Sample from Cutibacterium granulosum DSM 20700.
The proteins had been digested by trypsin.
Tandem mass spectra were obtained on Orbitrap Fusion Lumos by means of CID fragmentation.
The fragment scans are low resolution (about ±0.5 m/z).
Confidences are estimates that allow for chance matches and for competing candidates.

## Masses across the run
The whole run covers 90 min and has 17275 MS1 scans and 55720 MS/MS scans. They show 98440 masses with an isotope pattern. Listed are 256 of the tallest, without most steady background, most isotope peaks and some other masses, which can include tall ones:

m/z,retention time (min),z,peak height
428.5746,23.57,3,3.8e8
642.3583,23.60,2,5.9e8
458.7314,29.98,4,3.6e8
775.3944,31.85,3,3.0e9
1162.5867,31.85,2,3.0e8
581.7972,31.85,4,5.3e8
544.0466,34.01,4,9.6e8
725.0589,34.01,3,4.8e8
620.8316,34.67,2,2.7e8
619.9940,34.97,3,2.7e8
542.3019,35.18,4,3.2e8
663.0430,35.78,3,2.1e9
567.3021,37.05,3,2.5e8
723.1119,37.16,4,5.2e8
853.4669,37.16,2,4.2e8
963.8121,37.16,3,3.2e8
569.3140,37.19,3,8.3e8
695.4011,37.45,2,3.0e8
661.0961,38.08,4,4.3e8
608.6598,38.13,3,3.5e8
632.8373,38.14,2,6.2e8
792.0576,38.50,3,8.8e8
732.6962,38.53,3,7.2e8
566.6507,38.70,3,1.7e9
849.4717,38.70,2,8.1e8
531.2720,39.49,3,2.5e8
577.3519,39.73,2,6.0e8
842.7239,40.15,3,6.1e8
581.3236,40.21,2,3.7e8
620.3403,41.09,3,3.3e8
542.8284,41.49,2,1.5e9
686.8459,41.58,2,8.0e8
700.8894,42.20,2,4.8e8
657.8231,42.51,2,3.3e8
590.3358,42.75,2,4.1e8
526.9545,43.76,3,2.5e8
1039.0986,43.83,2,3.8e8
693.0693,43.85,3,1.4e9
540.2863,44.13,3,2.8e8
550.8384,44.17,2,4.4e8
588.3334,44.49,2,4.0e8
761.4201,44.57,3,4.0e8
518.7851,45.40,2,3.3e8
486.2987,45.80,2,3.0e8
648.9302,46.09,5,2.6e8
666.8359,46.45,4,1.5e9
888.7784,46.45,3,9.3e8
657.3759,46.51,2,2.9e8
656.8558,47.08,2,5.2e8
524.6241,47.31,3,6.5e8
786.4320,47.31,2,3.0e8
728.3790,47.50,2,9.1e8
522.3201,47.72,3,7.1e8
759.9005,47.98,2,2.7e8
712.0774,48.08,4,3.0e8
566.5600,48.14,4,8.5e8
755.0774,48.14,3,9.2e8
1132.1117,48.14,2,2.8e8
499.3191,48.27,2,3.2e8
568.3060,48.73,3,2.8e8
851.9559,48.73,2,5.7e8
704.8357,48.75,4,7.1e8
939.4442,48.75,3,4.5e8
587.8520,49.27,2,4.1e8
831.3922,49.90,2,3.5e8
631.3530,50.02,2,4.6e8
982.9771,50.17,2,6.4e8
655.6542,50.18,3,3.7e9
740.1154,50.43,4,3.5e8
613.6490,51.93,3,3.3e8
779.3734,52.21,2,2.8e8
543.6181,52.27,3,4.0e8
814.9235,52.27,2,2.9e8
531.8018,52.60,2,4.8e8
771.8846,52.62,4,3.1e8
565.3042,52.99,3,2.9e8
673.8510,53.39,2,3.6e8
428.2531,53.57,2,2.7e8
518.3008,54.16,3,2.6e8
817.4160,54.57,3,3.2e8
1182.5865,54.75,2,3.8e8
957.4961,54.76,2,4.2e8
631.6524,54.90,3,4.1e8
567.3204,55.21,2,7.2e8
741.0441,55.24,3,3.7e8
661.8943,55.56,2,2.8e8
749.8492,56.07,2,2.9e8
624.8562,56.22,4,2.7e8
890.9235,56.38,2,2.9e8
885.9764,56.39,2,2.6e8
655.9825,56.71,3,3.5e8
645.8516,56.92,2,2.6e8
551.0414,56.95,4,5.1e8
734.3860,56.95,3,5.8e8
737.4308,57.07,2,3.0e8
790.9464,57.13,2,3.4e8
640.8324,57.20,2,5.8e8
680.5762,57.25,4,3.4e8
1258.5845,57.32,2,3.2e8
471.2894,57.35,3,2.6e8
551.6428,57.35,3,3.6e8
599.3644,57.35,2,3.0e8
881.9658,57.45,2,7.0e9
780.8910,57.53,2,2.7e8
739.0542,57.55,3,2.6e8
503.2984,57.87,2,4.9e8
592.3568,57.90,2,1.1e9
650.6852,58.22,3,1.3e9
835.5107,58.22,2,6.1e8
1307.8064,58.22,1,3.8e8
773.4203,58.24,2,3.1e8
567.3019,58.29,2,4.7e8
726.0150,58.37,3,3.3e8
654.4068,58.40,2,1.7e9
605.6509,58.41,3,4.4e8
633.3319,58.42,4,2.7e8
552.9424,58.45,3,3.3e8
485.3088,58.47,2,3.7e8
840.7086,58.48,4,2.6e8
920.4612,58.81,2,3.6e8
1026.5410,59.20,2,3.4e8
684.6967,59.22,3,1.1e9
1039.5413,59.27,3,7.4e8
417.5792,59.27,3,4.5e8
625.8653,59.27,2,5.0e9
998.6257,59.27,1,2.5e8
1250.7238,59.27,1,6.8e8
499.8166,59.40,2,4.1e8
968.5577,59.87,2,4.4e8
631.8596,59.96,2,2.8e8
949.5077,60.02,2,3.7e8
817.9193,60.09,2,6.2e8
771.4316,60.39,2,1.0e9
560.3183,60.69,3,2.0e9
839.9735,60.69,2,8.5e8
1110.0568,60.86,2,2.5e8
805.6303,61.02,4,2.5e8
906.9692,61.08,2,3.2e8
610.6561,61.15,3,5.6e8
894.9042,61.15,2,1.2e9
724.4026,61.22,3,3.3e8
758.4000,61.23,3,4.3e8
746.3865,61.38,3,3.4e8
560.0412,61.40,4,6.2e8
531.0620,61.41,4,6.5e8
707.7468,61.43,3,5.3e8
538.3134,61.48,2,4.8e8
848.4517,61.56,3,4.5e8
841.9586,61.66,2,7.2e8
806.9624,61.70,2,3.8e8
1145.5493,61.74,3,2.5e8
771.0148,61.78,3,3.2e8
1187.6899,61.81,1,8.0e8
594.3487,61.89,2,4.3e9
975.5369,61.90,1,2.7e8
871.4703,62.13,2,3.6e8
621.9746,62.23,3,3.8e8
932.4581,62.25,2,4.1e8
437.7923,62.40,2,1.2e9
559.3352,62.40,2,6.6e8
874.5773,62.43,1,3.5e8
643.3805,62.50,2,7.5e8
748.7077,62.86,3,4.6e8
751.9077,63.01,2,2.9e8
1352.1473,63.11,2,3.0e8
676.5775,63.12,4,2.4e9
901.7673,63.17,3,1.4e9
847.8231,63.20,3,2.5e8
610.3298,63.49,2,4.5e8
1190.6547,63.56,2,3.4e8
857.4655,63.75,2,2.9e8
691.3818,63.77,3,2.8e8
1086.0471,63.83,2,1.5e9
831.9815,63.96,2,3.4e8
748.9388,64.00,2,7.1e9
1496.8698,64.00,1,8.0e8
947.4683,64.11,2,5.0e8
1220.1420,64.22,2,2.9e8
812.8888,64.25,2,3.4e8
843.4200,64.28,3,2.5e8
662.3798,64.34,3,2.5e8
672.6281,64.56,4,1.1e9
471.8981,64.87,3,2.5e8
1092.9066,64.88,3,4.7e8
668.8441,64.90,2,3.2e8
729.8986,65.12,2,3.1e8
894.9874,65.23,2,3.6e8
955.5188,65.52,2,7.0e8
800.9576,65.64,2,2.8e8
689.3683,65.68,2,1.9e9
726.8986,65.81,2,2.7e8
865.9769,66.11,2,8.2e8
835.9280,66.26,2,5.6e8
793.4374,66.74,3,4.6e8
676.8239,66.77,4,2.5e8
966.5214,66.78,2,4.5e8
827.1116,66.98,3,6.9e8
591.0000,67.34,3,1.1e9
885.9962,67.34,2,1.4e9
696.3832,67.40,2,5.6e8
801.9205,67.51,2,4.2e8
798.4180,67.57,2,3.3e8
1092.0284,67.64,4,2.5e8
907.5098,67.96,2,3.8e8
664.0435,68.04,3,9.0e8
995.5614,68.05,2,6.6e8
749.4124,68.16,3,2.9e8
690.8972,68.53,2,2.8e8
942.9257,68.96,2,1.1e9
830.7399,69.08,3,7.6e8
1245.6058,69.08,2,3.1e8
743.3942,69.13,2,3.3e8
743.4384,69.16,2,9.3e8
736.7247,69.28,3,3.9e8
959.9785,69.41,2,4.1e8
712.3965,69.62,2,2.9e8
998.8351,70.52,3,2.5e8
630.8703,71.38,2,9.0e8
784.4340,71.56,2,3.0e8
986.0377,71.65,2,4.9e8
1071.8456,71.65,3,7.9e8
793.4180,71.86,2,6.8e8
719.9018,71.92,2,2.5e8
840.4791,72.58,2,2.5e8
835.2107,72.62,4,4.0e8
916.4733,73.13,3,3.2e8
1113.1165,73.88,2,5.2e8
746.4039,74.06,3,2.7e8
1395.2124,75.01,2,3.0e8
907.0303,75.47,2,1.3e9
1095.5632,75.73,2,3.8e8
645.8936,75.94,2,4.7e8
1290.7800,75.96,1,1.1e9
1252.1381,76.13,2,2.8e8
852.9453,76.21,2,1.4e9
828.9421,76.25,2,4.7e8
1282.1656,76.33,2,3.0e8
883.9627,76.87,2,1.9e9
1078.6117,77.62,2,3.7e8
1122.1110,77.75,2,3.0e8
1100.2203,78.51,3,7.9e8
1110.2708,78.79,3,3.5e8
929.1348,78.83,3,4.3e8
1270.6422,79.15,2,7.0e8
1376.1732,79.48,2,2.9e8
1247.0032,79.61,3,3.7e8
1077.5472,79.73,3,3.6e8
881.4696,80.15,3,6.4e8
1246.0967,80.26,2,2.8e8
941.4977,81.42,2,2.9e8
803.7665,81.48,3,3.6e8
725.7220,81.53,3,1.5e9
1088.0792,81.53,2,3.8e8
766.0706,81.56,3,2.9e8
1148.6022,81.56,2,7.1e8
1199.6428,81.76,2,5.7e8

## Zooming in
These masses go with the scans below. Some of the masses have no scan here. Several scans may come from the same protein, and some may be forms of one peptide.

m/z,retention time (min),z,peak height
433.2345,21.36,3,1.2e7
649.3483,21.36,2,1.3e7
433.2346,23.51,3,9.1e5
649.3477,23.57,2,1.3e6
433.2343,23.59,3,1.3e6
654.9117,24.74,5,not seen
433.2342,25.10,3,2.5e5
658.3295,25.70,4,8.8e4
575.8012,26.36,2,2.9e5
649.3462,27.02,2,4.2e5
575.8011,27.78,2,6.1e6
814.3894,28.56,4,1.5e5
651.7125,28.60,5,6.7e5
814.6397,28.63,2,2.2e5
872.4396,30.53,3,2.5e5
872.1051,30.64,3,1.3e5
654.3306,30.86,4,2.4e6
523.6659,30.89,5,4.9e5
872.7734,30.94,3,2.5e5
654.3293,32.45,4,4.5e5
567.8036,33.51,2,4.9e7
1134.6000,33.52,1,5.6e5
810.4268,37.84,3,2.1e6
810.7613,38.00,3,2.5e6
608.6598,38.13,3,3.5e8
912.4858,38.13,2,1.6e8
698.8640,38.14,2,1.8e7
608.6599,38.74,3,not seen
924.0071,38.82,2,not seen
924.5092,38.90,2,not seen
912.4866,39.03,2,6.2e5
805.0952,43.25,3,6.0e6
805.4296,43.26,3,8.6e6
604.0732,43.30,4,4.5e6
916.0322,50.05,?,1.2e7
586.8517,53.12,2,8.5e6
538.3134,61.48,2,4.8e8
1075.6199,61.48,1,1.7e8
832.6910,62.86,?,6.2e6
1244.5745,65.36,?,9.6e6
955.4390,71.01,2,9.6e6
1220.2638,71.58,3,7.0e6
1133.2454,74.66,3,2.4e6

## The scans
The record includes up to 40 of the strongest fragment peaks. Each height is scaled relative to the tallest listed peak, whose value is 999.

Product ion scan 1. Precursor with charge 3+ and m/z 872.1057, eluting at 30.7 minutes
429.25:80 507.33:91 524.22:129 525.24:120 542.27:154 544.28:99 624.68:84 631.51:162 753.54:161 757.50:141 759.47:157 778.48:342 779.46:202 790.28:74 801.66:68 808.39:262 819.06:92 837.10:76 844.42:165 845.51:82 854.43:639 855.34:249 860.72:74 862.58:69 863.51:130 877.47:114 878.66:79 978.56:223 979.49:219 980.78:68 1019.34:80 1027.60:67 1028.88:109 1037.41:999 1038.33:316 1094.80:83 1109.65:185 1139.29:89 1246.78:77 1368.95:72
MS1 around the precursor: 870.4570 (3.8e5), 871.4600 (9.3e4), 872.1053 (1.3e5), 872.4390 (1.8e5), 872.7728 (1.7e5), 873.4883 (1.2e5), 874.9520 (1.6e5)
Interpretation: AAASQLPPHSHGTIHMTVFSPASNR, probability 90%
From: Uncharacterized protein (H641_05128, U1GJ41)
Marked peaks:
b6-H2O+ 524.22
b6+ 542.27
y5+ 544.28
y6+ 631.51
b15++ 753.54
y14++ 759.47
y7+ 778.48
y7+ isotope 779.46
b16++ or y15-H2O++ 819.06
y16-H2O++ 862.58
y8+ 877.47
y8+ isotope 878.66
y9+ 978.56
y19++ 1037.41
y10+ 1109.65
y11+ 1246.78
b14+ 1368.95

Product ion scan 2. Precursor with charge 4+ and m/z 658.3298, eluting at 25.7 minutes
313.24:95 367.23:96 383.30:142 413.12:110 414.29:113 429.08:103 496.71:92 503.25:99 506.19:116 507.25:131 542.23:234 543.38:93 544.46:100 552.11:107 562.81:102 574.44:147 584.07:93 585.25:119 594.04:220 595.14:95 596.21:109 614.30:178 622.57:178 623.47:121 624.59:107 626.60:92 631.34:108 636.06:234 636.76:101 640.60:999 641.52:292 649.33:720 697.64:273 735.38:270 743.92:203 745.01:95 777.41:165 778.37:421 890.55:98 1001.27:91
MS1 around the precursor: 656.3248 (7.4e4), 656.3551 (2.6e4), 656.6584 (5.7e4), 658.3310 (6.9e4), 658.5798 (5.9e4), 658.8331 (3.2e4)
Against scan 1, the neutral mass is about 15.99 Da heavier. Shared peaks include scan 1's b6+, y5+, y6+ and y7+.
Interpretation: AAASQLPPHSHGTIHM(+15.99)TVFSPASNR, probability 90%
From: Uncharacterized protein (H641_05128, U1GJ41)
Marked peaks:
b5+ or y4-H2O+ 429.08
b6+ 542.23
b6+ isotope 543.38
y5+ 544.46
y6-NH3+ 614.30
y6+ 631.34
y7+ 778.37

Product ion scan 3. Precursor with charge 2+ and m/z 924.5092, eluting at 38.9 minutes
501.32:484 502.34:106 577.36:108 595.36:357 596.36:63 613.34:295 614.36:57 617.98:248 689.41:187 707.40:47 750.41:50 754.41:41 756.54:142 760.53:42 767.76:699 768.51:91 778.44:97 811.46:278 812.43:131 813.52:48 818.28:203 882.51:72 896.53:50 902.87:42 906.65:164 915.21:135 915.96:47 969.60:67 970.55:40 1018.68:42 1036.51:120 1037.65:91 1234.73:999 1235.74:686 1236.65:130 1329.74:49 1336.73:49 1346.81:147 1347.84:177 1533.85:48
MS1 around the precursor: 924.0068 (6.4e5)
Interpretation: VLTPTTPPASAPNVPTQR selected as M+1, probability 90%
From: Uncharacterized protein (H641_05128, U1GJ41)
Marked peaks:
y4+ 501.32
y4+ isotope 502.34
b6-H2O+ 595.36
b6+ 613.34
b6+ isotope 614.36
y12++ 617.98
y15++ 767.76
y7+ 811.46
y7+ isotope 812.43
y16++ 818.28
y8+ 882.51
prec-H2O++ 915.21
y9+ 969.60
y9+ isotope 970.55
b11-H2O+ 1018.68
b11+ 1036.51
b11+ isotope 1037.65
y12+ 1234.73
y12+ isotope 1235.74
b14-NH3+ 1329.74
b14+ 1346.81
y15+ 1533.85

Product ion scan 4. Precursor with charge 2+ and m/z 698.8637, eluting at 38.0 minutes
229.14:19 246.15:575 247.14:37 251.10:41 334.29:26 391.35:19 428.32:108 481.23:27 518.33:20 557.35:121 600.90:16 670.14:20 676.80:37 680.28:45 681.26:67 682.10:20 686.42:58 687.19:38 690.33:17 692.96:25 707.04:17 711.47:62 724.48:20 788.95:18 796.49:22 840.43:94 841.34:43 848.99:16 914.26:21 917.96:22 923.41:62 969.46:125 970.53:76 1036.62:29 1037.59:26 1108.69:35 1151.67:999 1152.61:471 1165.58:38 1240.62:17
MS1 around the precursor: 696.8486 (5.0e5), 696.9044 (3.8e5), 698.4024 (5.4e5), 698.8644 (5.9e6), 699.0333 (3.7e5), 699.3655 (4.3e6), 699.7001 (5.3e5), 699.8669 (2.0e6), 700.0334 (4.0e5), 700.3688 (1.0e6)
Interpretation: TIGRPGEEPVDAR, probability 90%
From: Phosphocarrier protein HPr (L860_09585, A0A9X5LTP6)
Marked peaks:
y2-NH3+ 229.14
y2+ 246.15
b4+ 428.32
y5+ 557.35
y6+ 686.42
b7+ 711.47
b8+ 840.43
b8+ isotope 841.34
y9+ 969.46
y9+ isotope 970.53
b10+ 1036.62
y10-NH3+ 1108.69
b11+ 1151.67
b11+ isotope 1152.61
y11-NH3+ 1165.58

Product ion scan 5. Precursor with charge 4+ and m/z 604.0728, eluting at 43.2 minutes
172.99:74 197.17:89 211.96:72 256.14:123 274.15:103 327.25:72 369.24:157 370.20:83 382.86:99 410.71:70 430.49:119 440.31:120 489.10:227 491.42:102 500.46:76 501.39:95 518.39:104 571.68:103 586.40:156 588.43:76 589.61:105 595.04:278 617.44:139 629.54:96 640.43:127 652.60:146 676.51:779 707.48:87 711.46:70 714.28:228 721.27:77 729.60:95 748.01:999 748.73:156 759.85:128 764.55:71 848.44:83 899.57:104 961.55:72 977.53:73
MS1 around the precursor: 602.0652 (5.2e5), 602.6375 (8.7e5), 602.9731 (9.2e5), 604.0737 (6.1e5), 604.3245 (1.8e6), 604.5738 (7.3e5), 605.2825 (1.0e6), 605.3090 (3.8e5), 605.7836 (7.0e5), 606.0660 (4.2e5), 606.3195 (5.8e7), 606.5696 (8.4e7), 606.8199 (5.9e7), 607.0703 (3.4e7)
Interpretation: TATIAAESGLHARPAAMFVQAATK, probability 99%
From: Phosphocarrier protein HPr (L860_09585, A0A9X5LTP6)
Marked peaks:
b2+ 172.99
b3-H2O+ 256.14
b3+ 274.15
b4-H2O+ 369.24
y7++ 382.86
b5-H2O+ 440.31
y5+ 518.39
y17+++ 586.40
y6+ 617.44
b13++ or b7-H2O+ 640.43
y20+++ 676.51
y21+++ 714.28
y22+++ 748.01
b16++ 759.85
y7+ 764.55

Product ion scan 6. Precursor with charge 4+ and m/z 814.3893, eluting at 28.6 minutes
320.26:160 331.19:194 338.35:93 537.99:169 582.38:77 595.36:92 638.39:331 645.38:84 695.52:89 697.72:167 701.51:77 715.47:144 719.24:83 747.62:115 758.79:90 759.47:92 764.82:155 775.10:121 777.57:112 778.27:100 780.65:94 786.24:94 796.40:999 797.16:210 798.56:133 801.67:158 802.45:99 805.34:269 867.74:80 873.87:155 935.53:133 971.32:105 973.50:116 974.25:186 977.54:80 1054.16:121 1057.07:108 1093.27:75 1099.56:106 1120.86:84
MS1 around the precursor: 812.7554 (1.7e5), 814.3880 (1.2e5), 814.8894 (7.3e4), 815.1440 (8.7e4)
Interpretation: SLHGGADGVRPVKDESSHFDADATVEMDRR, probability 90%
From: Uncharacterized protein (H641_05128, U1GJ41)
Marked peaks:
y2+ 331.19
b3+ 338.35
y10++ 582.38
b7+ 638.39
b14++ or b8+ 695.52
y6+ 805.34
y8+ 977.54

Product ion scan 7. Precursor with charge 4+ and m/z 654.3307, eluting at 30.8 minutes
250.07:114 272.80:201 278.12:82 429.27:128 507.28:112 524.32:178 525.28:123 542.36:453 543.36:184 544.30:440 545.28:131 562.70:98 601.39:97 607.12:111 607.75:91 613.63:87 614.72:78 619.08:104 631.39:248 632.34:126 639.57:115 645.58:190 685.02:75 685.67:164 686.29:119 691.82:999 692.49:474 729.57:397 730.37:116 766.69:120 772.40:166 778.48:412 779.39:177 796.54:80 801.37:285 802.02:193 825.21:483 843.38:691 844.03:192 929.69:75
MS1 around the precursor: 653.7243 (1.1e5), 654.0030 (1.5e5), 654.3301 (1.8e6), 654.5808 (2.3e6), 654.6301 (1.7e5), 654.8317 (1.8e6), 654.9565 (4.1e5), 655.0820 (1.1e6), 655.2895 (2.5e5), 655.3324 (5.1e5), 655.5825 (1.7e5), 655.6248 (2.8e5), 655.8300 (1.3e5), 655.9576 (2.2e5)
Same neutral mass as scan 1, in a different charge state and at about the same time. Recurring here: that scan's b6+, y5+, y6+ and y7+.
Interpretation: AAASQLPPHSHGTIHMTVFSPASNR, probability 90%
From: Uncharacterized protein (H641_05128, U1GJ41)
Marked peaks:
y5++ 272.80
b5+ 429.27
b6-H2O+ 524.32
b6+ 542.36
b6+ isotope 543.36
y5+ 544.30
y5+ isotope 545.28
y6+ 631.39
y6+ isotope 632.34
b14++ 685.02
y19+++ 691.82
y20+++ 729.57
y21+++ 772.40
y7+ 778.48
y7+ isotope 779.39
y22+++ 801.37
y23+++ 825.21

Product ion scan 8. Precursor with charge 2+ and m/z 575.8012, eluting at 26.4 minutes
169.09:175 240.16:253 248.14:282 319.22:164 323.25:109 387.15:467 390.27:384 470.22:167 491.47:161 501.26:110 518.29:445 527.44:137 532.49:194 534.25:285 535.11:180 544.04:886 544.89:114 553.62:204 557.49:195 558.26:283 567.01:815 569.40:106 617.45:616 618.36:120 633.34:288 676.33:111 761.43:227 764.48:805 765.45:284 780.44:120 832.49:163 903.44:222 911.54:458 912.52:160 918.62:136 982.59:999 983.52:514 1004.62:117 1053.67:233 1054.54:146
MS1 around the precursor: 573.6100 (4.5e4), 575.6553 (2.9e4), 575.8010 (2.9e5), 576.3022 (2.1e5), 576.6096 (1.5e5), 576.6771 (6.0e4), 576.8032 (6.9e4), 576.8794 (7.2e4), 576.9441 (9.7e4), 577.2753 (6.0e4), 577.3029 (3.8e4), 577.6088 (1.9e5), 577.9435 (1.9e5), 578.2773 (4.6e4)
Compared with scan 5, the neutral mass is about 1262.67 Da lighter. Recurring here: that scan's y5+, y6+ and y7+.
Interpretation: PAAM(+15.99)FVQAATK, probability 99%
From: Phosphocarrier protein HPr (L860_09585, A0A9X5LTP6)
Marked peaks:
b2+ 169.09
b3+ 240.16
y2+ 248.14
y3+ 319.22
b4+ 387.15
y4+ 390.27
y5-NH3+ 501.26
y5+ 518.29
y10++ 527.44
b5+ 534.25
prec-H2O++ 567.01
y6+ 617.45
y6+ isotope 618.36
b6+ 633.34
b7+ 761.43
y7+ 764.48
y7+ isotope 765.45
b8+ 832.49
b9+ 903.44
y8+ 911.54
y8+ isotope 912.52
y9+ 982.59
y9+ isotope 983.52
b10+ 1004.62
y10+ 1053.67
y10+ isotope 1054.54

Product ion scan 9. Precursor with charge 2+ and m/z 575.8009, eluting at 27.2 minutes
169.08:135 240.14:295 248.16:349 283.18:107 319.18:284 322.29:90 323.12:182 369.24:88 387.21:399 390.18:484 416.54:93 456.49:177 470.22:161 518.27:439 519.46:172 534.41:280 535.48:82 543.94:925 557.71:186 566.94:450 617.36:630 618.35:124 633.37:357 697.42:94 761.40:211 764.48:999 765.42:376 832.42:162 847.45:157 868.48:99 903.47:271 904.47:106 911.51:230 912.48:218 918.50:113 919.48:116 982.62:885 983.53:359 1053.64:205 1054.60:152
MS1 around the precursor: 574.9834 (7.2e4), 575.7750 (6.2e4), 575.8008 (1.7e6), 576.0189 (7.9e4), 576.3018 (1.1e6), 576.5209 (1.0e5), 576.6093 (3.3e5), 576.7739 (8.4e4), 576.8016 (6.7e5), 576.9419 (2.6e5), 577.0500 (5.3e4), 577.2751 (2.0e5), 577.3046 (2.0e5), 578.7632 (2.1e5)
The same precursor as scan 8. The peaks in common include scan 8's y3+, y4+, y5+, y6+, y7+, y8+, y9+ and y10+.
Interpretation: PAAM(+15.99)FVQAATK, probability 99%
From: Phosphocarrier protein HPr (L860_09585, A0A9X5LTP6)
Marked peaks:
b2+ 169.08
b3+ 240.14
y2+ 248.16
y3+ 319.18
b4-H2O+ 369.24
b4+ 387.21
y4+ 390.18
y8++ 456.49
y5+ 518.27
y5+ isotope 519.46
b5+ 534.41
b5+ isotope 535.48
prec-H2O++ 566.94
y6+ 617.36
y6+ isotope 618.35
b6+ 633.37
b7+ 761.40
y7+ 764.48
y7+ isotope 765.42
b8+ 832.42
b9+ 903.47
b9+ isotope 904.47
y8+ 911.51
y9+ 982.62
y9+ isotope 983.53
y10+ 1053.64
y10+ isotope 1054.60

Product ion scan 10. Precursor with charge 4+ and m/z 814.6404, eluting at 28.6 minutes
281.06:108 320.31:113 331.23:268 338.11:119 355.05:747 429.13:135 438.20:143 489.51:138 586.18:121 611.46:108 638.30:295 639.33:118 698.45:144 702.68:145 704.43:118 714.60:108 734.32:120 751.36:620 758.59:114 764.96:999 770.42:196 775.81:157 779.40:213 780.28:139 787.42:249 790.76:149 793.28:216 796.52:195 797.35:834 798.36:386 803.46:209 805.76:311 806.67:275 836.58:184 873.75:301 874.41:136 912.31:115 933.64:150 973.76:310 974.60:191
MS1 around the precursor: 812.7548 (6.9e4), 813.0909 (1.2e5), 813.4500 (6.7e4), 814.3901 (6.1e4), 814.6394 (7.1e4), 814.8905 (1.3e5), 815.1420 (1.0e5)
Interpretation: SLHGGADGVRPVKDESSHFDADATVEMDRR selected as M+1, probability 85%
From: Uncharacterized protein (H641_05128, U1GJ41)
Marked peaks:
y2+ 331.23
b3+ 338.11
y8++ 489.51
b7+ 638.30
b7+ isotope 639.33
y6-H2O+ 787.42
b16++ 803.46
y16++ 933.64

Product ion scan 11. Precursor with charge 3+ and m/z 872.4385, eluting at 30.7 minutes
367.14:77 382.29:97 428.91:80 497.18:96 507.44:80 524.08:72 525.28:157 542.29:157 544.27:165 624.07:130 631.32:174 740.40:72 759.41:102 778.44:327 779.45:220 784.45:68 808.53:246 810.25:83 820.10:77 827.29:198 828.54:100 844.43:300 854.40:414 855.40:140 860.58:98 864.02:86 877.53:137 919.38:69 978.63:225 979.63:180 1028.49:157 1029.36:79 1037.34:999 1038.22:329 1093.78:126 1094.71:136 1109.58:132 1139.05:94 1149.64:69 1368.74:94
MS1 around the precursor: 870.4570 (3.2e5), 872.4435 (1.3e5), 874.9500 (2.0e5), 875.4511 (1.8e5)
Interpretation: AAASQLPPHSHGTIHMTVFSPASNR selected as M+1, probability 90%
From: Uncharacterized protein (H641_05128, U1GJ41)
Marked peaks:
b6-NH3+ 525.28
b6+ 542.29
y5+ 544.27
y11++ 624.07
y6+ 631.32
y14++ 759.41
y7+ 778.44
b17-H2O++ 860.58
y8+ 877.53
b18++ 919.38
y9+ 978.63
y9+ isotope 979.63
y19-NH3++ or y19-H2O++ 1028.49
y19++ 1037.34
y20++ 1093.78
y10+ 1109.58
b14+ 1368.74

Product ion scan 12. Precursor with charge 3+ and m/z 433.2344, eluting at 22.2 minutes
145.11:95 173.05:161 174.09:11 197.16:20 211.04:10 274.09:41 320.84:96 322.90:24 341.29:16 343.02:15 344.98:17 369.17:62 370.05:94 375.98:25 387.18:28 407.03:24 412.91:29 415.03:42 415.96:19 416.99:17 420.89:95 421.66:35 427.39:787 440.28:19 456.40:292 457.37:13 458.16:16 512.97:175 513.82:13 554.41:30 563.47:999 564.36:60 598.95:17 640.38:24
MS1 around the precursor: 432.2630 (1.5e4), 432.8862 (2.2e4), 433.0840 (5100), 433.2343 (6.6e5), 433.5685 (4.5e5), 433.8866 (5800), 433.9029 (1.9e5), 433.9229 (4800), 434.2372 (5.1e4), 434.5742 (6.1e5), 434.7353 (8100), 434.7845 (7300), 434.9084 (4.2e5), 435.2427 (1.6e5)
Interpretation: TATIAAESGLHAR, probability 99%
From: Phosphocarrier protein HPr (L860_09585, A0A9X5LTP6)
Marked peaks:
a2+ 145.11
b2+ 173.05
b3+ 274.09
y6++ or b7-H2O++ 320.84
b4-H2O+ 369.17
y11-H2O+++ or b4-NH3+ 370.05
b4+ 387.18
y8++ 420.89
prec-H2O+++ 427.39
y9++ 456.40
y10++ 512.97
y11++ 563.47

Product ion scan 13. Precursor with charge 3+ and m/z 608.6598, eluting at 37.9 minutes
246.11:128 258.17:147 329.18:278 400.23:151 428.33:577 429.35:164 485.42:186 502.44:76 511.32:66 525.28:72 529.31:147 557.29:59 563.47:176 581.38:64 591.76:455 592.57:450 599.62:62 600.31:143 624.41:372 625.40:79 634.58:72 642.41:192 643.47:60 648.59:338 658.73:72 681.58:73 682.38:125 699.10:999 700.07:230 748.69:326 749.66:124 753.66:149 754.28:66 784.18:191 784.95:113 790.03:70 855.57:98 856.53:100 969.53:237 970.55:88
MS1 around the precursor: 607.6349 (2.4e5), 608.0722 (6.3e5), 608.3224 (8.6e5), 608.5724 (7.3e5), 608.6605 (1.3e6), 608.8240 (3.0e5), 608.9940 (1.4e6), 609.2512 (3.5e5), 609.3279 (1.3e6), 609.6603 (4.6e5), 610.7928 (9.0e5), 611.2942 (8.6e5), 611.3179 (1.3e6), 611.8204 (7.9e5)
Against scan 4, the neutral mass is about 427.24 Da heavier. The two peak together, so the shorter may have broken off the longer in the ion source. Recurring here: scan 4's y2+, y5+ and y9+. Shifted by that mass: that scan's b4+ to 855.57 (b9+ here).
Interpretation: SGLAVTIGRPGEEPVDAR, probability 99%
From: Phosphocarrier protein HPr (L860_09585, A0A9X5LTP6)
Marked peaks:
y2+ 246.11
b3+ 258.17
b4+ 329.18
a5+ 400.23
b9++ or b5+ 428.33
y9++ 485.42
b6-H2O+ 511.32
b6+ 529.31
y5+ 557.29
y10++ 563.47
y11++ 591.76
b7-H2O+ 624.41
b7-H2O+ isotope 625.40
b13++ 634.58
b7+ 642.41
b7+ isotope 643.47
y12++ 648.59
y13++ 699.10
y14++ 748.69
y15++ 784.18
b16++ 790.03
b9+ 855.57
y9+ 969.53
y9+ isotope 970.55

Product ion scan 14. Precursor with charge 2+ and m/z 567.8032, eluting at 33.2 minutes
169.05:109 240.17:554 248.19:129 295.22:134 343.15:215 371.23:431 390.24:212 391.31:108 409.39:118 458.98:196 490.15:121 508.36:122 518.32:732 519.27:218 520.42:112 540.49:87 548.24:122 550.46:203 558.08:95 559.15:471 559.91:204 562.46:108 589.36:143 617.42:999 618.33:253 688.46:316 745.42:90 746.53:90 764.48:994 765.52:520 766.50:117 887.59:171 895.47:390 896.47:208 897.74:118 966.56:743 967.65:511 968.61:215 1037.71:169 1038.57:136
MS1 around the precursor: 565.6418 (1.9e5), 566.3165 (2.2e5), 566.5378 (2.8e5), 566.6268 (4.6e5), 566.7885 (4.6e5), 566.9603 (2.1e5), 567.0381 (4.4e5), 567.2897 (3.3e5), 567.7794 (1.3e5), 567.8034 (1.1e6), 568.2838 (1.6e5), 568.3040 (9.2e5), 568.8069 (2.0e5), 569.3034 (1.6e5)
Relative to scan 9, the neutral mass is about 16.00 Da lighter. Recurring here: that scan's b2+, b3+, y2+, y4+, y5+, y6+ and y7+. Moved by the same mass: scan 9's b4+ to 371.23, b7+ to 745.42, b9+ to 887.59, y8+ to 895.47, y9+ to 966.56.
Interpretation: PAAMFVQAATK, probability 99%
From: Phosphocarrier protein HPr (L860_09585, A0A9X5LTP6)
Marked peaks:
b2+ 169.05
b3+ 240.17
y2+ 248.19
a4+ 343.15
b4+ 371.23
y4+ 390.24
y5+ 518.32
y5+ isotope 519.27
prec-H2O++ 559.15
a6+ 589.36
y6+ 617.42
y6+ isotope 618.33
b7+ 745.42
y7-H2O+ 746.53
y7+ 764.48
y7+ isotope 765.52
b9+ 887.59
y8+ 895.47
y8+ isotope 896.47
y9+ 966.56
y9+ isotope 967.65
y10+ 1037.71
y10+ isotope 1038.57

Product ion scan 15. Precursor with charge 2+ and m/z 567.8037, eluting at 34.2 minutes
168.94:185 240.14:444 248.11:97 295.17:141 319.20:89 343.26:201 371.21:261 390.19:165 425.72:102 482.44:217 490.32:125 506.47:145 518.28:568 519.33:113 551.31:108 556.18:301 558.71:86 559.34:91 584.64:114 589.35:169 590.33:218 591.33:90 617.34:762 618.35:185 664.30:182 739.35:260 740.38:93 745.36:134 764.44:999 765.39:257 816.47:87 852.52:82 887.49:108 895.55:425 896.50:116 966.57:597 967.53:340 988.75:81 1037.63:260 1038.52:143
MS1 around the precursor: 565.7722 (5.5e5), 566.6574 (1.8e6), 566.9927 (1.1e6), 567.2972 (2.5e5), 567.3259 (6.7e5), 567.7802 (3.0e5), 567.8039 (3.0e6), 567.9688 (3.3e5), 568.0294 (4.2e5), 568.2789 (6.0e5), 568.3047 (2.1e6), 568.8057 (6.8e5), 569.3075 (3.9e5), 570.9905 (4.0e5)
The same precursor as scan 14. Shared peaks include that scan's y2+, y4+, y5+, y6+, y7+, y8+, y9+ and y10+.
Interpretation: PAAMFVQAATK, probability 99%
From: Phosphocarrier protein HPr (L860_09585, A0A9X5LTP6)
Marked peaks:
b3+ 240.14
y2+ 248.11
y3+ 319.20
a4+ 343.26
b4+ 371.21
y4+ 390.19
y5+ 518.28
prec-H2O++ 558.71
a6+ 589.35
y6+ 617.34
y6+ isotope 618.35
b7+ 745.36
y7+ 764.44
y7+ isotope 765.39
b8+ 816.47
b9+ 887.49
y8+ 895.55
y8+ isotope 896.50
y9+ 966.57
y9+ isotope 967.53
y10+ 1037.63
y10+ isotope 1038.52

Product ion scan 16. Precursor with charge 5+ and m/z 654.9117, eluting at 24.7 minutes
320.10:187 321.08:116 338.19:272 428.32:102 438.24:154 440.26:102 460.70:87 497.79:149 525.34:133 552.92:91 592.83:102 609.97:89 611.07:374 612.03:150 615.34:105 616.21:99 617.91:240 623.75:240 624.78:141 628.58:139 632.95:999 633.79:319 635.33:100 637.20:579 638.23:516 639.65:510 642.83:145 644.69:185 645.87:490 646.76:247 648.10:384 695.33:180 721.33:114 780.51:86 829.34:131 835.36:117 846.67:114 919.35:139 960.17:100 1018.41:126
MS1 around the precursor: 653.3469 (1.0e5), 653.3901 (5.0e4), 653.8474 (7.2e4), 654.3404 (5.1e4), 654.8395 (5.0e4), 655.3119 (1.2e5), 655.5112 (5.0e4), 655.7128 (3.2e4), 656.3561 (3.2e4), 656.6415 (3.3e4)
Interpretation: SLHGGADGVRPVKDESSHFDADATVEM(+15.99)DRR, probability 60%
From: Uncharacterized protein (H641_05128, U1GJ41), if the peptide is right
Marked peaks:
b3-H2O+ or b7++ 320.10
b3+ 338.19
y3-H2O+ 428.32
b18+++ 611.07
y11++ 648.10
b8+ 695.33
y12++ 721.33

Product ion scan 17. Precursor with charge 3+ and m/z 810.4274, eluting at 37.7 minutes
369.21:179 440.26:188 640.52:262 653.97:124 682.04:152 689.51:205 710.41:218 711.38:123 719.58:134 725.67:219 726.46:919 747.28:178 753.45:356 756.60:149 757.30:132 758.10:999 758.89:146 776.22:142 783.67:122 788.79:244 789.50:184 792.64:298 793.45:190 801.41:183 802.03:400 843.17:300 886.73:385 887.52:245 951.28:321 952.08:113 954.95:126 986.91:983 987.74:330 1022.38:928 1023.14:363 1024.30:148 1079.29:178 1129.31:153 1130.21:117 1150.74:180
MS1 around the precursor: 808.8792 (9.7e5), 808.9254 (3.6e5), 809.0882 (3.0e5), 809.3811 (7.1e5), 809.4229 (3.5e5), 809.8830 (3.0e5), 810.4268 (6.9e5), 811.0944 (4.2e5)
Against scan 5, this peptide measures about 16.00 Da heavier. Moved by the same mass, divided by the ion's charge: scan 5's y20+++ to 682.04, y21+++ to 719.58, y22+++ to 753.45.
Interpretation: TATIAAESGLHARPAAM(+15.99)FVQAATK, probability 90%
From: Phosphocarrier protein HPr (L860_09585, A0A9X5LTP6)
Marked peaks:
b4-H2O+ 369.21
b5-H2O+ 440.26
b13++ 640.52
y12++ 653.97
y20+++ 682.04
y21+++ 719.58
y22+++ 753.45
y14++ 758.10
y16++ 843.17
y17++ 886.73
y18++ 951.28
y19++ 986.91
y20++ 1022.38
y22++ 1129.31
y11+ 1150.74

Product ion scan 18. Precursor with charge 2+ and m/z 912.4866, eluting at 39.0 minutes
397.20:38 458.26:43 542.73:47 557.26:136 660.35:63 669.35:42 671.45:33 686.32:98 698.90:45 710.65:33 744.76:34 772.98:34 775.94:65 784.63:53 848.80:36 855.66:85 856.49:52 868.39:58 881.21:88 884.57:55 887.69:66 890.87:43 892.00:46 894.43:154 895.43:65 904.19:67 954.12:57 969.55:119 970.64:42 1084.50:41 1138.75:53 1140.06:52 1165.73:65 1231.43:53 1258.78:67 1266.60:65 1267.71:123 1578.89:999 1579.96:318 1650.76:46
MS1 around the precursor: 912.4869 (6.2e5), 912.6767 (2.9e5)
Same neutral mass as scan 13, in a different charge state. Recurring here: scan 13's b9+, y5+, y9+ and y13++.
Interpretation: SGLAVTIGRPGEEPVDAR, probability 90%
From: Phosphocarrier protein HPr (L860_09585, A0A9X5LTP6)
Marked peaks:
y5+ 557.26
y6-NH3+ 669.35
a8+ 671.45
y6+ 686.32
y13++ 698.90
b9+ 855.66
b9+ isotope 856.49
y9+ 969.55
y9+ isotope 970.64
b12+ 1138.75
y11-NH3+ 1165.73
b13+ 1267.71
b16+ 1578.89
b16+ isotope 1579.96

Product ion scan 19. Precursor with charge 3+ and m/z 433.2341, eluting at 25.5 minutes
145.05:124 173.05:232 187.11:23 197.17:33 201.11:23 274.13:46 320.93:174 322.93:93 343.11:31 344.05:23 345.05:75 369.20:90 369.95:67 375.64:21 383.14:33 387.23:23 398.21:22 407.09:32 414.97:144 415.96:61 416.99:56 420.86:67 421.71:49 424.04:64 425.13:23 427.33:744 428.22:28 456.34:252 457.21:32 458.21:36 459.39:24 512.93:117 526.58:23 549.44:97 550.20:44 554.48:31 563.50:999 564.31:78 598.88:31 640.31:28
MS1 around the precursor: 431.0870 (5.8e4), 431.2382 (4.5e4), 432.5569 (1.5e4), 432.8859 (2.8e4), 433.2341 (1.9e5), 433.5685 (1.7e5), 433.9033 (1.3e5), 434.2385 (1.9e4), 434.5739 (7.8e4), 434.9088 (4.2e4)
The same precursor as scan 12, but 3 min later. The peaks in common include scan 12's b2+, b3+, b4+, y8++, y9++, y10++ and y11++.
Interpretation: TATIAAESGLHAR, probability 99%
From: Phosphocarrier protein HPr (L860_09585, A0A9X5LTP6)
Marked peaks:
a2+ 145.05
b2+ 173.05
b3+ 274.13
y6++ or b7-H2O++ 320.93
b4-H2O+ 369.20
y3+ 383.14
b4+ 387.23
y8++ 420.86
prec-H2O+++ 427.33
y9++ 456.34
y10++ 512.93
y11++ 563.50
y12++ 598.88

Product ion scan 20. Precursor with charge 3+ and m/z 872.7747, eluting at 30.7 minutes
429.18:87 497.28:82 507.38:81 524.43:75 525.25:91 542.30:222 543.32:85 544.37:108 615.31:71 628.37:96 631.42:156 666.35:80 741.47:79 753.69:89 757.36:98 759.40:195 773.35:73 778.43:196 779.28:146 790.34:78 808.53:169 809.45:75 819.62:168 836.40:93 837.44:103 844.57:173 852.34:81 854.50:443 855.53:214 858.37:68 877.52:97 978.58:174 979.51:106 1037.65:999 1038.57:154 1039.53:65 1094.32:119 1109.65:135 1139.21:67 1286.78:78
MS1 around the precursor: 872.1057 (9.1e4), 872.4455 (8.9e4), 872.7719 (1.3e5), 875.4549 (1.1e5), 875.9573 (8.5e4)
Interpretation: AAASQLPPHSHGTIHMTVFSPASNR selected as M+2, probability 90%
From: Uncharacterized protein (H641_05128, U1GJ41)
Marked peaks:
b5+ 429.18
b6-H2O+ 524.43
b6-NH3+ 525.25
b6+ 542.30
b6+ isotope 543.32
y5+ 544.37
b13++ 628.37
y6+ 631.42
b15++ 753.69
y14++ 759.40
y7+ 778.43
y8+ 877.52
y9+ 978.58
y9+ isotope 979.51
y10+ 1109.65

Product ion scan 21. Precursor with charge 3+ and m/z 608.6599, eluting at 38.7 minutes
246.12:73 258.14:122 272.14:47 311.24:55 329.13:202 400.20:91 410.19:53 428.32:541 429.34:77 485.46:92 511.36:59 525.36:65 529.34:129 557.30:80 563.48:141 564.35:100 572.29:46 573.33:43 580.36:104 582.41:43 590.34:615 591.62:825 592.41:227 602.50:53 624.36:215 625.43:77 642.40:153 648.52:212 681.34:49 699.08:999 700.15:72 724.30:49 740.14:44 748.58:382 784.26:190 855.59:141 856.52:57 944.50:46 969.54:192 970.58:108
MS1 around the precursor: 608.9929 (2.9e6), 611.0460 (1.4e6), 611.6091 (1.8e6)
The same precursor as scan 13. Shared peaks include scan 13's y9+, y9++, y10++, y11++, y12++, y13++, y14++ and y15++.
Interpretation: SGLAVTIGRPGEEPVDAR, probability 99%
From: Phosphocarrier protein HPr (L860_09585, A0A9X5LTP6)
Marked peaks:
y2+ 246.12
b3+ 258.14
b4-H2O+ 311.24
b4+ 329.13
a5+ 400.20
b5-H2O+ 410.19
b5+ or b9++ 428.32
y9++ 485.46
b6-H2O+ 511.36
b6+ 529.34
y5+ 557.30
y10++ 563.48
y11++ 591.62
b7-H2O+ 624.36
b7-H2O+ isotope 625.43
b7+ 642.40
y12++ 648.52
b8-H2O+ 681.34
y13++ 699.08
y14++ 748.58
y15++ 784.26
b9+ 855.59
b9+ isotope 856.52
y9+ 969.54
y9+ isotope 970.58

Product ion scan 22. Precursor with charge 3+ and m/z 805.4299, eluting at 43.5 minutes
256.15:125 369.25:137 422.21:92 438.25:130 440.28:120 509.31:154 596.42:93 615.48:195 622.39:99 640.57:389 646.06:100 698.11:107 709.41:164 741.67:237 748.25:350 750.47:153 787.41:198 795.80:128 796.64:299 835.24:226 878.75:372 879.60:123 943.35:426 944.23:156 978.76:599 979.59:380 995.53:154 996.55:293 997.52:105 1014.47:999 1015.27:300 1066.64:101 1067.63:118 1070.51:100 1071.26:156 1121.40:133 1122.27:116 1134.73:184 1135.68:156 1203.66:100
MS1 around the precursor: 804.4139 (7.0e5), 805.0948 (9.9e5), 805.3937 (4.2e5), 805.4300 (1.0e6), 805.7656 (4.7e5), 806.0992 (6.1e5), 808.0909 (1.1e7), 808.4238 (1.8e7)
Relative to scan 17, this peptide measures about 14.99 Da lighter. Recurring here: that scan's b13++. Moved by the same mass, divided by the ion's charge: scan 17's y14++ to 750.47, y17++ to 878.75, y18++ to 943.35, y20++ to 1014.47, y22++ to 1121.40.
Interpretation: TATIAAESGLHARPAAMFVQ(+0.98)AATK, probability 60% / TATIAAESGLHARPAAMFVQAATK selected as M+1, probability 30%
The extra dalton could be deamidation or an isotope peak.
From: Phosphocarrier protein HPr (L860_09585, A0A9X5LTP6)
Marked peaks, assuming the first:
b3-H2O+ 256.15
b4-H2O+ 369.25
b5-H2O+ 440.28
b13++ 640.57
y22+++ 748.25
y14++ 750.47
y17++ 878.75
y18++ 943.35
y19++ 978.76
y20++ 1014.47
y21++ 1071.26
y22++ 1121.40
b23++ 1134.73

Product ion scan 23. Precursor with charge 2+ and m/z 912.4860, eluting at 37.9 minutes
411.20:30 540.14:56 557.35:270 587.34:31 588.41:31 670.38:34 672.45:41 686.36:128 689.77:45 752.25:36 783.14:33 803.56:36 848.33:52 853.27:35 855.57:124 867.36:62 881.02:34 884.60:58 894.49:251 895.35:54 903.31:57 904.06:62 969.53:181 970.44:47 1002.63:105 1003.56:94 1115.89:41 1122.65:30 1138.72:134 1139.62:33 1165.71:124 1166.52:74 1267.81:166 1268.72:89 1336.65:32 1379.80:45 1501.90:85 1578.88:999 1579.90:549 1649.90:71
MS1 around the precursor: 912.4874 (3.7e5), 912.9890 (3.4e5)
Same neutral mass as scan 13, at another charge and at about the same time. Recurring here: scan 13's b9+, y5+ and y9+.
Interpretation: SGLAVTIGRPGEEPVDAR, probability 90%
From: Phosphocarrier protein HPr (L860_09585, A0A9X5LTP6)
Marked peaks:
y5+ 557.35
y6+ 686.36
b9+ 855.57
y9+ 969.53
y9+ isotope 970.44
b12+ 1138.72
b12+ isotope 1139.62
y11-NH3+ 1165.71
y11-NH3+ isotope 1166.52
b13+ 1267.81
b13+ isotope 1268.72
y13-NH3+ 1379.80
b16+ 1578.88
b16+ isotope 1579.90
b17+ 1649.90

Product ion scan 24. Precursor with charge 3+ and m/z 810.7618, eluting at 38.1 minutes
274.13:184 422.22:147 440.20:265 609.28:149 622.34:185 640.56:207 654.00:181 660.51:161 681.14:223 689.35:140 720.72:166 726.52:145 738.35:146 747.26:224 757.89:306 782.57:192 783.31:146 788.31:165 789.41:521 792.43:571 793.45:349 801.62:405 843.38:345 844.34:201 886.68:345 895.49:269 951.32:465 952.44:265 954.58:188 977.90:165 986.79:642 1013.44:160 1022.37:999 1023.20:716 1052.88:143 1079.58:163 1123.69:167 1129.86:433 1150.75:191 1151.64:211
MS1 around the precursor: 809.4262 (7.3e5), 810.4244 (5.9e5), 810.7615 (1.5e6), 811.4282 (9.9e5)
Interpretation: TATIAAESGLHARPAAM(+15.99)FVQAATK selected as M+1, probability 90%
From: Phosphocarrier protein HPr (L860_09585, A0A9X5LTP6)
Marked peaks:
b3+ 274.13
b5-H2O+ 440.20
b13++ 640.56
y12++ 654.00
y13++ or b14++ 689.35
y14++ 757.89
y16++ 843.38
y17++ 886.68
y18++ 951.32
y19++ 986.79
y20++ 1022.37
b12+ 1123.69
y11+ 1150.75

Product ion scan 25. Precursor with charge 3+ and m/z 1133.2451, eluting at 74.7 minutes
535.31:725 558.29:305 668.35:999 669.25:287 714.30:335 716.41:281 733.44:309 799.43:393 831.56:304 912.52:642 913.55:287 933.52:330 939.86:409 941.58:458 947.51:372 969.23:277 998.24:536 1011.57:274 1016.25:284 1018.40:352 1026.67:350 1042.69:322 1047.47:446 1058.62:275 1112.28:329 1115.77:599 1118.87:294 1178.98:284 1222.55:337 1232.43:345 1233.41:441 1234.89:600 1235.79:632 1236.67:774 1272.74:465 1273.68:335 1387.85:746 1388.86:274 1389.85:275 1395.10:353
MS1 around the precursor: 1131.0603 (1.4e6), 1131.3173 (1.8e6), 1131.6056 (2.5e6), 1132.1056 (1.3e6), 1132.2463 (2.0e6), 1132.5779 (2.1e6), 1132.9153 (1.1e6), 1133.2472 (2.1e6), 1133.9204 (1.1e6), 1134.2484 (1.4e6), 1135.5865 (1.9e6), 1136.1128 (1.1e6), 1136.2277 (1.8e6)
Interpretation: no reliable match

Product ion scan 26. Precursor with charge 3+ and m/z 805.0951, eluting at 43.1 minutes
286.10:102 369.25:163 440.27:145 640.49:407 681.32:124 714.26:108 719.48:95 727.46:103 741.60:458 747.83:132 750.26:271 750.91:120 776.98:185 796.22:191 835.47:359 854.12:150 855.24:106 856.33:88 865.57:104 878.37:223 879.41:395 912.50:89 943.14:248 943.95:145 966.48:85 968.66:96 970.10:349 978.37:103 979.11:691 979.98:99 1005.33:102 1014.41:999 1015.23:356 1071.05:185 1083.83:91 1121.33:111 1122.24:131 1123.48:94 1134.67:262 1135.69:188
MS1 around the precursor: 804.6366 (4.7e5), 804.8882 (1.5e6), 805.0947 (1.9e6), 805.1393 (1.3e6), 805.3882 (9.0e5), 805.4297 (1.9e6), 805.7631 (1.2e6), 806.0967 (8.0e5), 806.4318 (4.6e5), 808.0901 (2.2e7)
Relative to scan 17, the neutral mass is about 16.00 Da lighter. The peaks in common include that scan's b13++. Moved by the same mass, divided by the ion's charge: that scan's y11+ to 1134.67, y14++ to 750.26, y18++ to 943.14, y20++ to 1014.41, y21+++ to 714.26.
Interpretation: TATIAAESGLHARPAAMFVQAATK, probability 98%
From: Phosphocarrier protein HPr (L860_09585, A0A9X5LTP6)
Marked peaks:
b4-H2O+ 369.25
b5-H2O+ 440.27
b13++ 640.49
y13++ 681.32
y21+++ 714.26
b8-H2O+ 727.46
y22+++ 747.83
y14++ 750.26
y17++ or y8-NH3+ 878.37
y18++ 943.14
y9+ 966.48
y19++ 978.37
y20++ 1014.41
y21++ 1071.05
b22++ 1083.83
y22++ 1121.33
y11+ 1134.67
y11+ isotope 1135.69

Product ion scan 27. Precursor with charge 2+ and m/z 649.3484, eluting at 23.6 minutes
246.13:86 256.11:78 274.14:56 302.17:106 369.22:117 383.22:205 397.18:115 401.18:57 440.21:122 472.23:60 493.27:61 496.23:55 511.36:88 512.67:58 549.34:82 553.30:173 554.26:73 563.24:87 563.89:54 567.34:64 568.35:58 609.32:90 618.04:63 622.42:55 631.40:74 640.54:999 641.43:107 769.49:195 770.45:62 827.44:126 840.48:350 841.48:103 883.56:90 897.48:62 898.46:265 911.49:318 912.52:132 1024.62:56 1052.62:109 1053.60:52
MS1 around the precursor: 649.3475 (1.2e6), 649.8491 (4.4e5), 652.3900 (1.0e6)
The same neutral mass as scan 19, at another charge, but 2 min earlier. The peaks in common include that scan's b3+, y3+ and y11++.
Interpretation: TATIAAESGLHAR, probability 99%
From: Phosphocarrier protein HPr (L860_09585, A0A9X5LTP6)
Marked peaks:
y2+ or a3+ 246.13
b3-H2O+ 256.11
b3+ 274.14
b4-H2O+ 369.22
y3+ 383.22
b5-H2O+ 440.21
y4+ 496.23
b6-H2O+ 511.36
y5+ 553.30
y5+ isotope 554.26
y11++ 563.24
y6-H2O+ 622.42
prec-H2O++ 640.54
y7+ 769.49
y7+ isotope 770.45
y8+ 840.48
y8+ isotope 841.48
b10-H2O+ 897.48
y9+ 911.49
y9+ isotope 912.52
b11+ 1052.62
b11+ isotope 1053.60

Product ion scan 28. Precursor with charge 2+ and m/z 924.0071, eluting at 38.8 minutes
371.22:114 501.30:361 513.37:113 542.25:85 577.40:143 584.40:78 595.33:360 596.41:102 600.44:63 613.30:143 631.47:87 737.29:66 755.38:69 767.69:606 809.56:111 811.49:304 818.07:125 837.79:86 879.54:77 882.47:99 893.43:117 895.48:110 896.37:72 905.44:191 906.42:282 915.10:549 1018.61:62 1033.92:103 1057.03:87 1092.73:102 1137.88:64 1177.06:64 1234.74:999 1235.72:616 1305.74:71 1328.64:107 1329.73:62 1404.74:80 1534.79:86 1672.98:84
Interpretation: VLTPTTPPASAPNVPTQR, probability 99%
From: Uncharacterized protein (H641_05128, U1GJ41)
Marked peaks:
y4+ 501.30
b6-H2O+ 595.33
b6-H2O+ isotope 596.41
y5+ 600.44
b6+ 613.30
y15++ 767.69
y7+ 811.49
y16++ 818.07
y8+ 882.47
prec-H2O++ 915.10
b11-H2O+ 1018.61
y12+ 1234.74
y12+ isotope 1235.72
b14-H2O+ 1328.64
b17+ 1672.98

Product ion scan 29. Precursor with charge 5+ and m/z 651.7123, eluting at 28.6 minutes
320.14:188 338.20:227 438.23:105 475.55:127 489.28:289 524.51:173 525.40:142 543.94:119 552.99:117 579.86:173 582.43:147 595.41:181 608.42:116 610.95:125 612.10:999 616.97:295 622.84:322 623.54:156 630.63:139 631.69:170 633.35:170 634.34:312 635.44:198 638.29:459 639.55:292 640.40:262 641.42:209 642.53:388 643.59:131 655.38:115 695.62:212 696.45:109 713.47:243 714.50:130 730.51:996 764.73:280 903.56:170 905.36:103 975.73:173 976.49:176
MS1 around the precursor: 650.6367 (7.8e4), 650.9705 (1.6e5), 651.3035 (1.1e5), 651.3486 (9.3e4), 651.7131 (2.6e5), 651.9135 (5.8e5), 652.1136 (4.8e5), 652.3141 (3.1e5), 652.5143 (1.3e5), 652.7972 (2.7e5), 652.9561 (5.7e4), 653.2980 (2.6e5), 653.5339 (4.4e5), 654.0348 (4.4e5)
Same neutral mass as scan 6, at another charge and at about the same time. The peaks in common include scan 6's b3+, b7+ and y10++.
Interpretation: SLHGGADGVRPVKDESSHFDADATVEMDRR, probability 90%
From: Uncharacterized protein (H641_05128, U1GJ41)
Marked peaks:
b3-H2O+ or b7++ 320.14
b3+ 338.20
y8++ 489.28
b11++ 524.51
y15+++ 579.86
y10++ 582.43
b18+++ 610.95
y16+++ 622.84
b7+ 638.29
b14++ 695.62
y12++ 713.47
b28+++ 975.73

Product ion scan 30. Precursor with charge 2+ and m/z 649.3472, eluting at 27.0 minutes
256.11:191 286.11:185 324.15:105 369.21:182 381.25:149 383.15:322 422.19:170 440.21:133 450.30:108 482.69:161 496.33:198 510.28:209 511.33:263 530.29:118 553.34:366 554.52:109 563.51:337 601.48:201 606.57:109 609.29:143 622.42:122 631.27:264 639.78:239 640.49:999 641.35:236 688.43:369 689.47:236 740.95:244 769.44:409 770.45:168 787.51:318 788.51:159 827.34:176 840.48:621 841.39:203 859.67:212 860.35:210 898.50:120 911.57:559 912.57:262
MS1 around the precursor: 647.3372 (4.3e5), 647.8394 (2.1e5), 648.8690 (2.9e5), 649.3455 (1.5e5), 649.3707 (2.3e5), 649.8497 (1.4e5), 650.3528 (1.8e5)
Same precursor as scan 27, but 3 min later. Recurring here: scan 27's y3+, y4+, y5+, y7+, y8+, y9+ and y11++.
Interpretation: TATIAAESGLHAR, probability 99%
From: Phosphocarrier protein HPr (L860_09585, A0A9X5LTP6)
Marked peaks:
b3-H2O+ 256.11
b4-H2O+ 369.21
y3+ 383.15
b5-H2O+ 440.21
y4+ 496.33
b6-H2O+ 511.33
y5+ 553.34
y5+ isotope 554.52
y11++ 563.51
y6-H2O+ 622.42
y7+ 769.44
y7+ isotope 770.45
y8+ 840.48
y8+ isotope 841.39
y9+ 911.57
y9+ isotope 912.57

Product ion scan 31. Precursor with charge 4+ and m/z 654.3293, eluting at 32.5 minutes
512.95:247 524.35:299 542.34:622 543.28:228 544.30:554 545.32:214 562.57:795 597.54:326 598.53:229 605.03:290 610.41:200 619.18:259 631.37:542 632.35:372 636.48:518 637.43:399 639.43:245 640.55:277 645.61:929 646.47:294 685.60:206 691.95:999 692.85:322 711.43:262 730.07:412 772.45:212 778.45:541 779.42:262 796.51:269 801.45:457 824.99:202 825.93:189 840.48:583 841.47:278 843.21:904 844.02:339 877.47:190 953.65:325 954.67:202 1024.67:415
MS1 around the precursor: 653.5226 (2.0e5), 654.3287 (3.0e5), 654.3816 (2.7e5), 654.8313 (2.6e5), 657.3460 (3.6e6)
Same precursor as scan 7, but 2 min later. Recurring here: that scan's b6+, y5+, y6+, y7+, y19+++, y21+++, y22+++ and y23+++.
Interpretation: AAASQLPPHSHGTIHMTVFSPASNR, probability 90%
From: Uncharacterized protein (H641_05128, U1GJ41)
Marked peaks:
b6-H2O+ 524.35
b6+ 542.34
b6+ isotope 543.28
y5+ 544.30
y5+ isotope 545.32
y6+ 631.37
b7+ 639.43
y19+++ 691.95
y21+++ 772.45
y7+ 778.45
y7+ isotope 779.42
y22+++ 801.45
y23+++ 824.99
y8+ 877.47

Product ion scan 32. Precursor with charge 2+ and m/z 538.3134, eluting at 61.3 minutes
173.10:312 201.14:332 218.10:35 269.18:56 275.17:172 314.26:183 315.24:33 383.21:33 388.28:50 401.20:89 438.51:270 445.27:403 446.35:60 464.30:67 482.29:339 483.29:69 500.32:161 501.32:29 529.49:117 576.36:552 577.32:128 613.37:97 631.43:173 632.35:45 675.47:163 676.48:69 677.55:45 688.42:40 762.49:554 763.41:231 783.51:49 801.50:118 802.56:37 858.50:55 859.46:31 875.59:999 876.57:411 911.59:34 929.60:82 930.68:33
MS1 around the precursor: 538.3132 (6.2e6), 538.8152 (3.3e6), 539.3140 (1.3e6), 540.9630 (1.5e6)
Interpretation: SILSVMGLGAK, probability 99%
From: Phosphocarrier protein HPr (L860_09585, A0A9X5LTP6)
Marked peaks:
a2+ 173.10
b2+ 201.14
y2+ 218.10
y3+ 275.17
b3+ 314.26
b4-H2O+ 383.21
y4+ 388.28
b4+ 401.20
y9++ 438.51
y5+ 445.27
y5+ isotope 446.35
b5-H2O+ 482.29
b5-H2O+ isotope 483.29
b5+ 500.32
b5+ isotope 501.32
prec-H2O++ 529.49
y6+ 576.36
y6+ isotope 577.32
b6-H2O+ 613.37
b6+ 631.43
b6+ isotope 632.35
y7+ 675.47
y7+ isotope 676.48
b7+ 688.42
y8+ 762.49
y8+ isotope 763.41
b8-H2O+ 783.51
b8+ 801.50
b8+ isotope 802.56
y9+ 875.59
y9+ isotope 876.57
b10-H2O+ 911.59
b10+ 929.60
b10+ isotope 930.68

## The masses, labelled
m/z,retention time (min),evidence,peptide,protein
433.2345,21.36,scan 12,TATIAAESGLHAR,Phosphocarrier protein HPr (A0A9X5LTP6)
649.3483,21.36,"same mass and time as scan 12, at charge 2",TATIAAESGLHAR,Phosphocarrier protein HPr (A0A9X5LTP6)
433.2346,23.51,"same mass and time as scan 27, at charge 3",TATIAAESGLHAR,Phosphocarrier protein HPr (A0A9X5LTP6)
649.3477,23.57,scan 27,TATIAAESGLHAR,Phosphocarrier protein HPr (A0A9X5LTP6)
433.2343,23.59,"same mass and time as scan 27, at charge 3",TATIAAESGLHAR,Phosphocarrier protein HPr (A0A9X5LTP6)
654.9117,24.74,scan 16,SLHGGADGVRPVKDESSHFDADATVEM(+15.99)DRR (uncertain),"Uncharacterized protein (U1GJ41), if the peptide is right"
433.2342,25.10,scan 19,TATIAAESGLHAR,Phosphocarrier protein HPr (A0A9X5LTP6)
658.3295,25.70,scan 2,AAASQLPPHSHGTIHM(+15.99)TVFSPASNR,Uncharacterized protein (U1GJ41)
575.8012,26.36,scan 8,PAAM(+15.99)FVQAATK,Phosphocarrier protein HPr (A0A9X5LTP6)
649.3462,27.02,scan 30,TATIAAESGLHAR,Phosphocarrier protein HPr (A0A9X5LTP6)
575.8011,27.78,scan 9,PAAM(+15.99)FVQAATK,Phosphocarrier protein HPr (A0A9X5LTP6)
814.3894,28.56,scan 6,SLHGGADGVRPVKDESSHFDADATVEMDRR,Uncharacterized protein (U1GJ41)
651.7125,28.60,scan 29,SLHGGADGVRPVKDESSHFDADATVEMDRR,Uncharacterized protein (U1GJ41)
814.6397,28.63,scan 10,SLHGGADGVRPVKDESSHFDADATVEMDRR selected as M+1,Uncharacterized protein (U1GJ41)
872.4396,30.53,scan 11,AAASQLPPHSHGTIHMTVFSPASNR selected as M+1,Uncharacterized protein (U1GJ41)
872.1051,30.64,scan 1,AAASQLPPHSHGTIHMTVFSPASNR,Uncharacterized protein (U1GJ41)
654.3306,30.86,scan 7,AAASQLPPHSHGTIHMTVFSPASNR,Uncharacterized protein (U1GJ41)
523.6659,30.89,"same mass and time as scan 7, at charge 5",AAASQLPPHSHGTIHMTVFSPASNR,Uncharacterized protein (U1GJ41)
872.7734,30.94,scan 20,AAASQLPPHSHGTIHMTVFSPASNR selected as M+2,Uncharacterized protein (U1GJ41)
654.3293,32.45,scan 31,AAASQLPPHSHGTIHMTVFSPASNR,Uncharacterized protein (U1GJ41)
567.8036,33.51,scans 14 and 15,PAAMFVQAATK,Phosphocarrier protein HPr (A0A9X5LTP6)
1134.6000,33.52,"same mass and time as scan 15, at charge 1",PAAMFVQAATK,Phosphocarrier protein HPr (A0A9X5LTP6)
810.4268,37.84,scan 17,TATIAAESGLHARPAAM(+15.99)FVQAATK,Phosphocarrier protein HPr (A0A9X5LTP6)
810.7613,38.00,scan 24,TATIAAESGLHARPAAM(+15.99)FVQAATK selected as M+1,Phosphocarrier protein HPr (A0A9X5LTP6)
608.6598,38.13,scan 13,SGLAVTIGRPGEEPVDAR,Phosphocarrier protein HPr (A0A9X5LTP6)
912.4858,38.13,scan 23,SGLAVTIGRPGEEPVDAR,Phosphocarrier protein HPr (A0A9X5LTP6)
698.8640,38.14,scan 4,TIGRPGEEPVDAR,Phosphocarrier protein HPr (A0A9X5LTP6)
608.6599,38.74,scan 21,SGLAVTIGRPGEEPVDAR,Phosphocarrier protein HPr (A0A9X5LTP6)
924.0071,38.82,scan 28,VLTPTTPPASAPNVPTQR,Uncharacterized protein (U1GJ41)
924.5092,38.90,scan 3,VLTPTTPPASAPNVPTQR selected as M+1,Uncharacterized protein (U1GJ41)
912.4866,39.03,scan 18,SGLAVTIGRPGEEPVDAR,Phosphocarrier protein HPr (A0A9X5LTP6)
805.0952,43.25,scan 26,TATIAAESGLHARPAAMFVQAATK,Phosphocarrier protein HPr (A0A9X5LTP6)
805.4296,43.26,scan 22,TATIAAESGLHARPAAMFVQ(+0.98)AATK (uncertain),Phosphocarrier protein HPr (A0A9X5LTP6)
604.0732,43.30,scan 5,TATIAAESGLHARPAAMFVQAATK,Phosphocarrier protein HPr (A0A9X5LTP6)
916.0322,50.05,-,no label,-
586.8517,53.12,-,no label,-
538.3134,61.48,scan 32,SILSVMGLGAK,Phosphocarrier protein HPr (A0A9X5LTP6)
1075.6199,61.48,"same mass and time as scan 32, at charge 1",SILSVMGLGAK,Phosphocarrier protein HPr (A0A9X5LTP6)
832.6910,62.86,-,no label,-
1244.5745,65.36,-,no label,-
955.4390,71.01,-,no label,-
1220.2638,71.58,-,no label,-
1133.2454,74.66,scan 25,no label,-

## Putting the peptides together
- Scans 1, 2, 3, 6, 7, 10, 11, 20, 28, 29 and 31: 3 peptides of Uncharacterized protein (H641_05128, U1GJ41). These scans cover residues 9-38, 137-154 and 335-359 of its 385 residues. Scan 16 may belong here too.
- Scans 4, 5, 8, 9, 12, 13, 14, 15, 17, 18, 19, 21, 22, 23, 24, 26, 27, 30 and 32: 6 peptides of Phosphocarrier protein HPr (L860_09585, A0A9X5LTP6). These scans cover residues 5-57 of its 87 residues.